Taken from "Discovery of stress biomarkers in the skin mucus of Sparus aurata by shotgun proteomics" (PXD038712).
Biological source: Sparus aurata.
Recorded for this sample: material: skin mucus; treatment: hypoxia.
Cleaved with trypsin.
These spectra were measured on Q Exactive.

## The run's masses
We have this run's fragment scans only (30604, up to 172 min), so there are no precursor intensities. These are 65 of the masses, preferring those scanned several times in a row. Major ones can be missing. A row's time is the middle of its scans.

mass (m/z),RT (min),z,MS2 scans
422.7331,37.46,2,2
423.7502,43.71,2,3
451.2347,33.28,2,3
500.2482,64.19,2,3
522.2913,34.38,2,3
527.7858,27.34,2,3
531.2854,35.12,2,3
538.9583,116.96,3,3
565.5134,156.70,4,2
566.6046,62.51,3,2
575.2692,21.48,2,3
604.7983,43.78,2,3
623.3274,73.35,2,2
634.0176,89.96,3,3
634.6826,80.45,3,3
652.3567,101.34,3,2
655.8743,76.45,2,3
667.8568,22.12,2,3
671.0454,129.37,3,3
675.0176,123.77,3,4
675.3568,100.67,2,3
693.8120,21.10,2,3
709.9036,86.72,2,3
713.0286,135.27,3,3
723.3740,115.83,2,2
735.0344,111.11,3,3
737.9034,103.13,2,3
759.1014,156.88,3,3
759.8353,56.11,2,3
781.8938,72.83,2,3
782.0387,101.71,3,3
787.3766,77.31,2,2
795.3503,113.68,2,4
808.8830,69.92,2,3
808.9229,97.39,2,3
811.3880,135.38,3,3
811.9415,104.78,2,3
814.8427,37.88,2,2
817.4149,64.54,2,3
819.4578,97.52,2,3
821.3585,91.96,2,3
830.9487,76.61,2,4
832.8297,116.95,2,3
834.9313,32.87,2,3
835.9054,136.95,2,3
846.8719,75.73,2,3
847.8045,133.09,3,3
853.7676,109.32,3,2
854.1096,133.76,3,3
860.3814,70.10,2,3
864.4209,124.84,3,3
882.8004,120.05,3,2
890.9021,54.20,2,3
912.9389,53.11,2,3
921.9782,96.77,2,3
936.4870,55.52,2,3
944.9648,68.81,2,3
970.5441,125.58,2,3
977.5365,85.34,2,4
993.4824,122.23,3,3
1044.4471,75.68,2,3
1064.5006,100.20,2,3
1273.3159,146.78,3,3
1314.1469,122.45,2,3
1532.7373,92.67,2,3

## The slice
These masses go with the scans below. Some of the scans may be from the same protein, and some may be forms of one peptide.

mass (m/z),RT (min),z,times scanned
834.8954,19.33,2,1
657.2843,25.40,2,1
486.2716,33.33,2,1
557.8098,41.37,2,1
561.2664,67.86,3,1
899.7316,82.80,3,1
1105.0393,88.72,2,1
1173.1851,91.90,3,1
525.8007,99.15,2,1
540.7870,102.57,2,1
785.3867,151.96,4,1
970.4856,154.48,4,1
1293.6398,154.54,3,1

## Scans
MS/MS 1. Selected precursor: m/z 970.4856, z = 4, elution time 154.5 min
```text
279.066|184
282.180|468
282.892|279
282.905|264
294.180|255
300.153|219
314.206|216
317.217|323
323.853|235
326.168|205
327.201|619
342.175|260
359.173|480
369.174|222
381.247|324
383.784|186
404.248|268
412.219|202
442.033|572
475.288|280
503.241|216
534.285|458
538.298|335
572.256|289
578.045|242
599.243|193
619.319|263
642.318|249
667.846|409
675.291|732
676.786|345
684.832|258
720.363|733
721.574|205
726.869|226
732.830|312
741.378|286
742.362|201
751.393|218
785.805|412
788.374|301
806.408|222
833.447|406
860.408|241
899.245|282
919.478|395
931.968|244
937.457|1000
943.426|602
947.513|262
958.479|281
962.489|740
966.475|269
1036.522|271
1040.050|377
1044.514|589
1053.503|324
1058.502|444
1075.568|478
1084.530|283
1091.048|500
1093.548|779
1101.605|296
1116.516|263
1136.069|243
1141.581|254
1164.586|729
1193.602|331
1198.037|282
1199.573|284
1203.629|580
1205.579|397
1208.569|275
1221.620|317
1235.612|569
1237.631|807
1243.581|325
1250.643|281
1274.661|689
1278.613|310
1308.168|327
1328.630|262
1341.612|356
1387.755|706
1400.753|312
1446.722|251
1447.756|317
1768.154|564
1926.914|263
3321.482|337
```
Putative peptide: LVNLGC[Carbamidomethyl]AMGHPSFVMSNSFTNQVLAQIELWTNTAK, probability 90%
Source protein: adenosylhomocysteinase (AHCY, A0A671UQ44)
Assigned peaks:
mz,ion
327.201,b(3)
342.175,NQV internal
534.285,y(5)
538.298,y(9)²⁺
720.363,y(6)
742.362,b(14)²⁺
833.447,y(7)
943.426,b(18)-NH3²⁺
962.489,y(8)
1053.503,b(10)
1075.568,y(9)
1203.629,y(10)
1274.661,y(11)
1387.755,y(12)

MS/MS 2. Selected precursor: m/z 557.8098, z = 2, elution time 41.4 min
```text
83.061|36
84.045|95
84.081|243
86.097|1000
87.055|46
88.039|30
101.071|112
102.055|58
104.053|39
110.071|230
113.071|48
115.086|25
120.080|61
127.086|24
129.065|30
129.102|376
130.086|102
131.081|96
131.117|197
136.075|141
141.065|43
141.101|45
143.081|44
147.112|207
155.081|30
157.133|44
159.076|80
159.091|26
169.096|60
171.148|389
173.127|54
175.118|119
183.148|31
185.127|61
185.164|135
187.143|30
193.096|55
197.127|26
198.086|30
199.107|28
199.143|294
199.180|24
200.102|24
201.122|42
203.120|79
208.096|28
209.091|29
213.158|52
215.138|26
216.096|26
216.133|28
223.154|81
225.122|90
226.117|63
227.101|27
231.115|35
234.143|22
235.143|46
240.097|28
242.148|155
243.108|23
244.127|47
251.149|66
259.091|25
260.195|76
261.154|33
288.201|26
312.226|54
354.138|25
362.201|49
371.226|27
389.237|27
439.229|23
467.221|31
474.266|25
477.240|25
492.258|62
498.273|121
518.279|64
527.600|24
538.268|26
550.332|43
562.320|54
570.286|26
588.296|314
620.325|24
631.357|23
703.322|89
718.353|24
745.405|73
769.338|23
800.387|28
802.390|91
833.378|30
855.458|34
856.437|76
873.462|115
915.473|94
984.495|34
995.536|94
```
Putative peptide: LQQNIEELK, probability 99%
Source protein: Coiled-coil domain-containing protein 93 (CCDC93, A0A671TNA8)
Assigned peaks:
mz,ion
84.045,immonium E-H2O
84.081,immonium K-NH3
86.097,immonium L/I
87.055,immonium N
101.071,immonium Q
102.055,immonium E
129.102,y(1)-H2O
130.086,y(1)-NH3
147.112,y(1)
225.122,b(2)-NH3
242.148,b(2)
260.195,y(2)
371.226,y(3)-H2O
389.237,y(3)
467.221,b(4)-NH3
492.258,y(8)-H2O²⁺
518.279,y(4)
631.357,y(5)
745.405,y(6)
855.458,y(7)-H2O
856.437,y(7)-NH3
873.462,y(7)
984.495,y(8)-NH3

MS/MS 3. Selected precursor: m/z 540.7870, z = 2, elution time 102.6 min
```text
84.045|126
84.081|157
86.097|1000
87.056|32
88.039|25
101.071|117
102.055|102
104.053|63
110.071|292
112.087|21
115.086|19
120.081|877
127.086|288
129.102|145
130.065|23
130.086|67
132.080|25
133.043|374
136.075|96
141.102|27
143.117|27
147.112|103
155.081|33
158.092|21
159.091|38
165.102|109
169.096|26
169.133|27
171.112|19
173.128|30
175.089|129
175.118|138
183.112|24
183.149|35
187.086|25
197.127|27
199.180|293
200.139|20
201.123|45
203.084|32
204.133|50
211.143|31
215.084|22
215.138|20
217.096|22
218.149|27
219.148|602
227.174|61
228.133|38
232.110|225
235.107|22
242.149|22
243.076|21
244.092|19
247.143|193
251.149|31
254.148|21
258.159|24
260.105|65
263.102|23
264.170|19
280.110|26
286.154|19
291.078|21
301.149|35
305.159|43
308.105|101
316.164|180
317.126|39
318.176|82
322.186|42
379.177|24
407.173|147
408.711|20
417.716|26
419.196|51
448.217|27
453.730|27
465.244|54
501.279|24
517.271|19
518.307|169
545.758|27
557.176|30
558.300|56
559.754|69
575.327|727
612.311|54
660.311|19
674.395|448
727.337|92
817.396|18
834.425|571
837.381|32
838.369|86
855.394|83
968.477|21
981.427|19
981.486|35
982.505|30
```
Putative peptide: VFC[Carbamidomethyl]VGPVFR, probability 99%
Source protein: Aspartate--tRNA ligase, cytoplasmic (DARS1, A0A671XKG4)
Assigned peaks:
mz,ion
112.087,immonium R-NH3
120.081,immonium F
127.086,GP-CO internal
133.043,immonium C(cam)
155.081,GP internal
158.092,y(1)-NH3
169.133,PV-CO internal
175.118,y(1)
197.127,PV internal
219.148,a(2)
232.110,C[Carbamidomethyl]V-CO internal
247.143,b(2)
254.148,VGP internal
260.105,C[Carbamidomethyl]V internal
280.110,FC[Carbamidomethyl]-CO internal
305.159,y(2)-NH3
308.105,FC[Carbamidomethyl] internal
317.126,C[Carbamidomethyl]VG internal
322.186,y(2)
379.177,a(3)
407.173,b(3)
417.716,y(7)²⁺
501.279,y(4)-NH3
518.307,y(4)
558.300,y(5)-NH3
575.327,y(5)
660.311,b(6)
674.395,y(6)
817.396,y(7)-NH3
834.425,y(7)
981.486,y(8)

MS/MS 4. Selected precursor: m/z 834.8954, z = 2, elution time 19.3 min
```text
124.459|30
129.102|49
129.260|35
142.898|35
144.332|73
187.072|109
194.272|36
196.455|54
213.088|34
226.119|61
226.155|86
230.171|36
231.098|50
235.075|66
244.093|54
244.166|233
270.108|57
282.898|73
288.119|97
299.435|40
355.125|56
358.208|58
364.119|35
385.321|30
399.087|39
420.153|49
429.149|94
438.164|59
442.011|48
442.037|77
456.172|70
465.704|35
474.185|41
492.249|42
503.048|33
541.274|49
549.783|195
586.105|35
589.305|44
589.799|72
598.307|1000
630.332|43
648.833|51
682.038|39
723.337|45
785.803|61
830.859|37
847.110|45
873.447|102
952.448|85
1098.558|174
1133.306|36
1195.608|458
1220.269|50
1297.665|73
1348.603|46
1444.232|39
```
Putative peptide: EGGETPPQSNAQTQPK, probability 90%
Source protein: LIM domain and actin binding 1a (lima1a, A0A671V811)
Assigned peaks:
mz,ion
129.102,y(1)-H2O
187.072,b(2)
213.088,ET-H2O internal
226.119,PQ internal
226.155,y(2)-H2O
231.098,ET internal
244.093,b(3)
244.166,y(2)
270.108,GET-H2O internal
288.119,GET internal
355.125,b(4)-H2O
456.172,b(5)-H2O
474.185,b(5)
492.249,y(9)-H2O²⁺
541.274,y(10)-NH3²⁺
549.783,y(10)²⁺
589.305,y(11)-H2O²⁺
589.799,y(11)-NH3²⁺
598.307,y(11)²⁺
648.833,y(12)²⁺
873.447,y(8)
1098.558,y(10)
1195.608,y(11)

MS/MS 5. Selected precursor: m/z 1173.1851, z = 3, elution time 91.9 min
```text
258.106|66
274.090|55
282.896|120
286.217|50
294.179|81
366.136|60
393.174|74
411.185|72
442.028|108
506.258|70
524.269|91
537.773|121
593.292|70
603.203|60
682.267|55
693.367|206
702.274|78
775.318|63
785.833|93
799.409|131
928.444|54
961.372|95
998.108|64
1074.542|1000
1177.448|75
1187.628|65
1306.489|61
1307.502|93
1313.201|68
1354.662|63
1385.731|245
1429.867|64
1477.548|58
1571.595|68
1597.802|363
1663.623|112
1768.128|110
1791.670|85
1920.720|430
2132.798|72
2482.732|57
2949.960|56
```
Putative peptide: SSEEEGRGESEEGGGGEAGEPDPTLPC[Carbamidomethyl]TEDVILK, probability 90%
Source protein: GIT ArfGAP 1 (GIT1, A0A671X7Q4)
Assigned peaks:
mz,ion
258.106,GEA internal
411.185,PDPT internal
524.269,PDPTL internal
537.773,y(9)²⁺
603.203,PC[Carbamidomethyl]TED internal
682.267,b(13)²⁺
693.367,y(12)²⁺
702.274,PC[Carbamidomethyl]TEDV internal
775.318,b(7)
799.409,y(14)²⁺
961.372,b(9)
1074.542,y(9)
1177.448,b(11)
1187.628,y(10)
1306.489,b(12)
1307.502,b(12) 13C
1385.731,y(12)
1477.548,b(15)
1597.802,y(14)
1663.623,b(17)
1791.670,b(19)
1920.720,b(20)
2132.798,b(22)

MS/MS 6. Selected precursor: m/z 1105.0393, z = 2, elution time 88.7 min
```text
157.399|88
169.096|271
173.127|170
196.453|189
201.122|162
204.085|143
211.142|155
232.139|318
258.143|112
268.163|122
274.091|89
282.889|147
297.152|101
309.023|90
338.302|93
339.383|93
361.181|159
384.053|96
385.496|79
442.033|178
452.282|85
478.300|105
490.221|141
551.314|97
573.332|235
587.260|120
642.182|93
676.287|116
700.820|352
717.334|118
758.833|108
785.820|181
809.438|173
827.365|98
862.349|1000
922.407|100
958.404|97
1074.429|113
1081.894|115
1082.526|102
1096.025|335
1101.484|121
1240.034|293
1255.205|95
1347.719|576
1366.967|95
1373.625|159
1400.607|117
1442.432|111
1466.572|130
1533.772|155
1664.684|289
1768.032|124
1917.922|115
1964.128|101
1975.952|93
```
Putative peptide: LPLQLEDAVRPDGEGEEEGR, probability 90%
Source protein: Aspartate--tRNA ligase, cytoplasmic (DARS1, A0A671XKG4)
Assigned peaks:
mz,ion
211.142,b(2)
232.139,y(2)
361.181,y(3)
452.282,b(4)
490.221,y(4)
676.287,y(6)
700.820,y(13)²⁺
809.438,b(7)
862.349,y(8)
1074.429,y(10)
1096.025,precursor-H2O²⁺
1347.719,b(12)
1533.772,b(14)

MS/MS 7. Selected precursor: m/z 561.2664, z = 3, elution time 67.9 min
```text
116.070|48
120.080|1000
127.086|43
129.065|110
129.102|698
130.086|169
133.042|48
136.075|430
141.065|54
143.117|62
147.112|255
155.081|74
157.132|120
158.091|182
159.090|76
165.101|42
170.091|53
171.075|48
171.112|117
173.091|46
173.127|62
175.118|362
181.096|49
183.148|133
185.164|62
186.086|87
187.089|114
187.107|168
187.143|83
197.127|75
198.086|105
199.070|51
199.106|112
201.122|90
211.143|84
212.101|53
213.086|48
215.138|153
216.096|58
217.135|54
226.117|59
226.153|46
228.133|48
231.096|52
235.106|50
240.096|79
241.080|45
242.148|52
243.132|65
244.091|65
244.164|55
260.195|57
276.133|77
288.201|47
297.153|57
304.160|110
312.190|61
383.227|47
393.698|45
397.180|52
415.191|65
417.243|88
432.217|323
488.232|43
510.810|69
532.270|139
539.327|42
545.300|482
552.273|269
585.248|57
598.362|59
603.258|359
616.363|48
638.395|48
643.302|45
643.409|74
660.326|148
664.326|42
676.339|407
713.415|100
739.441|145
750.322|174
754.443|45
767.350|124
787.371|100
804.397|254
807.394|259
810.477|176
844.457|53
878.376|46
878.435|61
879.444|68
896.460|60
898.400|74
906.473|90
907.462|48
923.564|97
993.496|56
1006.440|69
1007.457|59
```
Putative peptide: KTEEDFQQMIQER, probability 99%
Source protein: E3 ubiquitin-protein ligase TRIM39-like (LOC115589113, A0A671VTT3)
Assigned peaks:
mz,ion
120.080,immonium F
158.091,y(1)-NH3
175.118,y(1)
304.160,y(2)
393.698,y(6)-H2O²⁺
415.191,y(3)-NH3
432.217,y(3)
488.232,b(4)
545.300,y(4)
585.248,b(5)-H2O
603.258,b(5)
676.339,y(5)
750.322,b(6)
787.371,y(6)-NH3
804.397,y(6)
878.376,b(7)
1006.440,b(8)
Likely co-fragmented peptide: QSVFQDIER/2 at m/z 561.28, with b(2) 216.096, y(3) 417.243, y(4) 532.270, y(5) 660.326, y(6) 807.394, y(8) 993.496

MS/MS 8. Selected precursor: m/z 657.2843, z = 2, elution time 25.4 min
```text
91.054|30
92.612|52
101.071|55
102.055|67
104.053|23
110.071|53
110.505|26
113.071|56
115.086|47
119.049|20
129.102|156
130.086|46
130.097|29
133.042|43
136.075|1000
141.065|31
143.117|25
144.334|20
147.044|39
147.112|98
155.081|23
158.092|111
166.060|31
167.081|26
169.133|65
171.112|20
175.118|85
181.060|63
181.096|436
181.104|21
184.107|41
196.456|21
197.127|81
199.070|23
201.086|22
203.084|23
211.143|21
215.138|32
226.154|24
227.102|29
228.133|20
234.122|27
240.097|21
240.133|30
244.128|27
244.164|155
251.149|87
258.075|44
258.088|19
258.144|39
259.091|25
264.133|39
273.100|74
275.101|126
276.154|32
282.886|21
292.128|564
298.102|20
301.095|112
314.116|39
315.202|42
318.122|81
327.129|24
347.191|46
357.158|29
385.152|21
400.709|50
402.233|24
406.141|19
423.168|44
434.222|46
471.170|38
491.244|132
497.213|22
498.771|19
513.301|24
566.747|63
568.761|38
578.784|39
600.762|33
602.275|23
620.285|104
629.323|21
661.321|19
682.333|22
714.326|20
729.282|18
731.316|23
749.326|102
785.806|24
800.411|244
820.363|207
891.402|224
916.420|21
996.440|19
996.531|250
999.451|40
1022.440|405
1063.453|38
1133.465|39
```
Putative peptide: YQMAAEEGSAEK, probability 99%
Source protein: LIM domain and actin binding 1a (lima1a, A0A671V811)
Assigned peaks:
mz,ion
101.071,immonium Q
102.055,immonium E
104.053,immonium M
129.102,y(1)-H2O
130.086,y(1)-NH3
136.075,immonium Y
147.112,y(1)
201.086,AE internal
203.084,MA internal
258.144,y(2)-H2O
259.091,EE internal
264.133,a(2)
275.101,b(2)-NH3
276.154,y(2)
292.128,b(2)
347.191,y(3)
406.141,b(3)-NH3
423.168,b(3)
434.222,y(4)
491.244,y(5)
566.747,y(11)-H2O²⁺
602.275,y(6)-H2O
620.285,y(6)
731.316,y(7)-H2O
749.326,y(7)
820.363,y(8)
891.402,y(9)
1022.440,y(10)
1133.465,y(11)-NH3

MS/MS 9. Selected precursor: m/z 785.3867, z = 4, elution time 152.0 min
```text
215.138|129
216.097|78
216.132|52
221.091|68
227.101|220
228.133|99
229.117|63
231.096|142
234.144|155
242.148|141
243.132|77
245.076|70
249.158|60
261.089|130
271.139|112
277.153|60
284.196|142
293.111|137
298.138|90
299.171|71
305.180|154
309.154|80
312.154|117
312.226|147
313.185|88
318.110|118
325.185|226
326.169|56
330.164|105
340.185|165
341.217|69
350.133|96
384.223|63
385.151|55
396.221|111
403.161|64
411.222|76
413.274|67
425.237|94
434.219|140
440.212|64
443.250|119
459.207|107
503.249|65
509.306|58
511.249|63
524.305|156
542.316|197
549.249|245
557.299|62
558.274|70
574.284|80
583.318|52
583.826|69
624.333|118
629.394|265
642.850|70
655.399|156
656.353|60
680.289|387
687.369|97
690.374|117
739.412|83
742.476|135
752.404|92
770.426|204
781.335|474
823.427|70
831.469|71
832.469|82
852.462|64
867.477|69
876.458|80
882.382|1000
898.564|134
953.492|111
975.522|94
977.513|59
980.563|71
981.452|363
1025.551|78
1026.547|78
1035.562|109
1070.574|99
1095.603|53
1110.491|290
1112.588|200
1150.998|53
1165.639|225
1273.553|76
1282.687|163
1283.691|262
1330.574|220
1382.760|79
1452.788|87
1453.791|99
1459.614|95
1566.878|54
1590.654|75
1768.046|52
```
Putative peptide: VIVTEIDPINALQAAMEGYEVTTMDEASK, probability 99%
Source protein: adenosylhomocysteinase (AHCY, A0A671UQ44)
Assigned peaks:
mz,ion
215.138,EI-CO internal
216.132,y(2)-H2O
221.091,GY internal
228.133,IN internal
229.117,ID internal
231.096,TE internal
234.144,y(2)
242.148,LQ internal
243.132,EI internal
245.076,DE internal
261.089,ME internal
271.139,QAA internal
293.111,YE internal
299.171,INA internal
305.180,y(3)
312.154,VTE-H2O internal
312.226,b(3)
313.185,ALQ internal
318.110,MEG internal
325.185,PIN internal
326.169,IDP internal
330.164,VTE internal
350.133,EGY internal
384.223,ALQA internal
396.221,PINA internal
403.161,AAME internal
413.274,b(4)
434.219,y(4)
440.212,DPIN internal
443.250,IVTE internal
459.207,TEID internal
509.306,PINAL internal
524.305,b(5)-H2O
542.316,b(5)
549.249,y(5)
655.399,b(6)
680.289,y(6)
770.426,b(7)
781.335,y(7)
867.477,b(8)
882.382,y(8)
980.563,b(9)
981.452,y(9)
1110.491,y(10)
1165.639,b(11)
1273.553,y(11)
1330.574,y(12)
1459.614,y(13)
1590.654,y(14)
Likely co-fragmented peptide: IVAPELYIAVGISGAIQHLAGMK/3 at m/z 784.45, with b(3) 284.196, y(6) 656.353, y(10) 1025.551, y(11) 1112.588, y(13) 1282.687, y(15) 1452.788

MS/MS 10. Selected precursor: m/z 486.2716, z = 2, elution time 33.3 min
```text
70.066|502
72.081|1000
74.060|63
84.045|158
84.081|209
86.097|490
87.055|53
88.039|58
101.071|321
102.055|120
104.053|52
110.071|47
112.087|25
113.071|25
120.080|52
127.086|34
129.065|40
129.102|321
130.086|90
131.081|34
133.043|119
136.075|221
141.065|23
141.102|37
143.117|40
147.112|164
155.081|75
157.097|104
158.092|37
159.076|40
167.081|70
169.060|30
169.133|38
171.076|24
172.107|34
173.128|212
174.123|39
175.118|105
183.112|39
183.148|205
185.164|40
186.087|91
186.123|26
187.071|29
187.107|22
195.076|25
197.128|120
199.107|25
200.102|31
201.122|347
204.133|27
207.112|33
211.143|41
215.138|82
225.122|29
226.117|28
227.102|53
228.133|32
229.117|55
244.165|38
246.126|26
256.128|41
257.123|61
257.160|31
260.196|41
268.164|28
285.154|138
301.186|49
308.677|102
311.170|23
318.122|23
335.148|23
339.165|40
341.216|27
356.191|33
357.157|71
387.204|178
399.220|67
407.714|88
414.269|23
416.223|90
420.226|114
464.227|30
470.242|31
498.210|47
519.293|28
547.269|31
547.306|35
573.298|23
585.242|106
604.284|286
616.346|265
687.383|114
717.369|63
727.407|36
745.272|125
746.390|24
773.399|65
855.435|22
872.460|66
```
Putative peptide: VGQAPVC[Carbamidomethyl]LK, probability 99%
Source protein: Crystallin, lambda 1 (CRYL1, A0A671UE50)
Assigned peaks:
mz,ion
70.066,immonium P
72.081,immonium V
84.045,immonium Q-NH3
84.081,immonium K-NH3
86.097,immonium L/I
101.071,immonium Q
129.102,a(2)
130.086,y(1)-NH3
133.043,immonium C(cam)
147.112,y(1)
157.097,b(2)
257.123,GQA internal
257.160,a(3)
260.196,y(2)
268.164,APV internal
285.154,b(3)
308.677,y(5)²⁺
339.165,b(4)-NH3
356.191,b(4)
357.157,PVC[Carbamidomethyl] internal
420.226,y(3)
470.242,PVC[Carbamidomethyl]L internal
519.293,y(4)
616.346,y(5)
687.383,y(6)
855.435,y(8)-NH3
872.460,y(8)

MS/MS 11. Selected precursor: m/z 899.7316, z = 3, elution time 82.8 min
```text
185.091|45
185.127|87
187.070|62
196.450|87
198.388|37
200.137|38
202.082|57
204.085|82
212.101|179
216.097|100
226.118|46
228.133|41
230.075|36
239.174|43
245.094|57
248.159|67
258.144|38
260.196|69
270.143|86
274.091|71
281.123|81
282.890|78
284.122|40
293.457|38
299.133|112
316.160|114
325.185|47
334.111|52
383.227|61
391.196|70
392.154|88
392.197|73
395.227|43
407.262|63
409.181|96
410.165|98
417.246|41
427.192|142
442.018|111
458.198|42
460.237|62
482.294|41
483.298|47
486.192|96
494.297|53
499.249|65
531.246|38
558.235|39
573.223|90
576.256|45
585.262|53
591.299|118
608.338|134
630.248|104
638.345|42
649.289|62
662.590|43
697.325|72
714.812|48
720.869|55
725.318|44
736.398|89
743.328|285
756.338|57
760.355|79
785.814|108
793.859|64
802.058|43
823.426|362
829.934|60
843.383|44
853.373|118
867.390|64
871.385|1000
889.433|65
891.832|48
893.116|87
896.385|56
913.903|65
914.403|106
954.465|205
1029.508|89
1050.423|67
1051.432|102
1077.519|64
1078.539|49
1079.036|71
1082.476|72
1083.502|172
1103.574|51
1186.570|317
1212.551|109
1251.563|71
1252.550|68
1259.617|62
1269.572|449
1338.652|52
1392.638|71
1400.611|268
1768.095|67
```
Putative peptide: SSSSHSGLQPNSQMGEEMSQNSFIK, probability 99%
Source protein: Apoptotic chromatin condensation inducer 1b (acin1b, A0A671UR52)
Assigned peaks:
mz,ion
187.070,GE internal
202.082,NS internal
212.101,PN internal
216.097,SQ internal
226.118,QP internal
258.144,SGL internal
260.196,y(2)
281.123,PNS-H2O internal
299.133,PNS internal
407.262,y(3)
427.192,b(9)-H2O²⁺
458.198,a(5)
486.192,b(5)
494.297,y(4)
558.235,PNSQM internal
573.223,b(6)
576.256,b(12)-H2O²⁺
585.262,b(12)²⁺
608.338,y(5)
630.248,b(7)
649.289,b(13)²⁺
714.812,b(14)²⁺
725.318,b(8)-H2O
736.398,y(6)
743.328,b(8)
823.426,y(7)
853.373,b(9)-H2O
871.385,b(9)
913.903,y(16)²⁺
914.403,y(16)²⁺ 13C
954.465,y(8)
1082.476,b(11)
1083.502,y(9)
1212.551,y(10)
1251.563,y(11)-H2O
1252.550,y(11)-NH3
1269.572,y(11)
1400.611,y(12)

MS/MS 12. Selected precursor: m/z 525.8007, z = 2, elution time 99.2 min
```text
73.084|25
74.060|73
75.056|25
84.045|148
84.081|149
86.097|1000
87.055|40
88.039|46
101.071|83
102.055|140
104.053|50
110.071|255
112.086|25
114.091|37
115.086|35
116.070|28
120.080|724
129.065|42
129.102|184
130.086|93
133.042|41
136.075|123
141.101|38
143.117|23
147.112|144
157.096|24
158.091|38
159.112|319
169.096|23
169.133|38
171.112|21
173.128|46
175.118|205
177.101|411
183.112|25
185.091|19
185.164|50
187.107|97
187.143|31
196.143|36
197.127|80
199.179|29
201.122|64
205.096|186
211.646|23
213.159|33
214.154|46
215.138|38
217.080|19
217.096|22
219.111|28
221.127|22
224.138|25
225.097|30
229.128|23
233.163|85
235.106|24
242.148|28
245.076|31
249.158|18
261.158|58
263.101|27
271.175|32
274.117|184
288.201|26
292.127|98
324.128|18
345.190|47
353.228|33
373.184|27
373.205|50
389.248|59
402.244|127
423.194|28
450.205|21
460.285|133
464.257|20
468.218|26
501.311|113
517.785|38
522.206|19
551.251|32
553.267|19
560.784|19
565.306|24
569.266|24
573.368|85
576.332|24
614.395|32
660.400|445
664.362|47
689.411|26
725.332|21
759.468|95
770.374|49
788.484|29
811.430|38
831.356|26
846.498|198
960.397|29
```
Putative peptide: GFSVSLATLR, probability 99%
Source protein: Interleukin 16 (IL16, A0A671TQB0)
Assigned peaks:
mz,ion
74.060,immonium T
86.097,immonium L/I
112.086,immonium R-NH3
120.080,immonium F
158.091,y(1)-NH3
159.112,SV-CO internal
169.096,SV-H2O internal
173.128,SL-CO internal
175.118,y(1)
177.101,a(2)
183.112,SL-H2O internal
187.107,SV internal
187.143,TL-CO internal
197.127,TL-H2O internal
201.122,SL internal
205.096,b(2)
215.138,TL internal
217.096,FS-H2O internal
235.106,FS internal
271.175,y(2)-NH3
274.117,b(3)-H2O
288.201,y(2)
292.127,b(3)
373.184,b(4)-H2O
373.205,SLAT internal
389.248,y(3)
460.285,y(4)
573.368,y(5)
660.400,y(6)
759.468,y(7)
846.498,y(8)

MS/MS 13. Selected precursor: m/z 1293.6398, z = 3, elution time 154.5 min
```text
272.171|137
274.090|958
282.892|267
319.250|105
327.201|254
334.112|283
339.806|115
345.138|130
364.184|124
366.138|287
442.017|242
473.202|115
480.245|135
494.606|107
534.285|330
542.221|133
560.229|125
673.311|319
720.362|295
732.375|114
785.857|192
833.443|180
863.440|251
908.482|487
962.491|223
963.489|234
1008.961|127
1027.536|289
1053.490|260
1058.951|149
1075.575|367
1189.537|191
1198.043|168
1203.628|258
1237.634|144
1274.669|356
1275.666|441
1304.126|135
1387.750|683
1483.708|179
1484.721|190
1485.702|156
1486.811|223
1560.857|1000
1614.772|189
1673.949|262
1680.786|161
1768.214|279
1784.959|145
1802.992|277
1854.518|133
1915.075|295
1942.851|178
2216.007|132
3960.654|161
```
Same neutral mass as scan 1, in a different charge state and at about the same time. The peaks in common include scan 1's y(5), y(6), y(7), y(8), y(9), y(10), y(11) and y(12).
Putative peptide: LVNLGC[Carbamidomethyl]AMGHPSFVMSNSFTNQVLAQIELWTNTAK, probability 90%
Source protein: adenosylhomocysteinase (AHCY, A0A671UQ44)
Assigned peaks:
mz,ion
327.201,b(3)
534.285,y(5)
720.362,y(6)
833.443,y(7)
962.491,y(8)
963.489,y(8) 13C
1053.490,b(10)
1075.575,y(9)
1203.628,y(10)
1274.669,y(11)
1275.666,y(11) 13C
1387.750,y(12)
1483.708,b(14)
1484.721,b(14) 13C
1486.811,y(13)

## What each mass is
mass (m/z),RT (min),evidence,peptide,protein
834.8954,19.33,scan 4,EGGETPPQSNAQTQPK,lima1a
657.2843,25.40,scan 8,YQMAAEEGSAEK,lima1a
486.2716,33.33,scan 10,VGQAPVC[Carbamidomethyl]LK,CRYL1
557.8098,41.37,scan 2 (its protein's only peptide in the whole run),LQQNIEELK,CCDC93 (rests on one peptide)
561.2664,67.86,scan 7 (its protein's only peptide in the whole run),KTEEDFQQMIQER,E3 ubiquitin-protein ligase TRIM39-like (A0A671VTT3) (rests on one peptide)
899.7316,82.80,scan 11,SSSSHSGLQPNSQMGEEMSQNSFIK,acin1b
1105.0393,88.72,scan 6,LPLQLEDAVRPDGEGEEEGR,DARS1
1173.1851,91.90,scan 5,SSEEEGRGESEEGGGGEAGEPDPTLPC[Carbamidomethyl]TEDVILK,GIT1
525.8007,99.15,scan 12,GFSVSLATLR,IL16
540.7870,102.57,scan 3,VFC[Carbamidomethyl]VGPVFR,DARS1
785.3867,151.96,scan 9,VIVTEIDPINALQAAMEGYEVTTMDEASK,AHCY
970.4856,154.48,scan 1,LVNLGC[Carbamidomethyl]AMGHPSFVMSNSFTNQVLAQIELWTNTAK,AHCY
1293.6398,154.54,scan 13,LVNLGC[Carbamidomethyl]AMGHPSFVMSNSFTNQVLAQIELWTNTAK,AHCY

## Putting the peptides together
- Scans 1, 9 and 13: 2 peptides of adenosylhomocysteinase (AHCY, A0A671UQ44). These scans cover residues 240-268 and 345-379 of its 433 residues.
- Scans 3 and 6: 2 peptides of Aspartate--tRNA ligase, cytoplasmic (DARS1, A0A671XKG4). These scans cover residues 182-201 and 295-303 of its 531 residues.
- Scans 4 and 8: 2 peptides of LIM domain and actin binding 1a (lima1a, A0A671V811). These scans cover residues 43-54 and 376-391 of its 698 residues.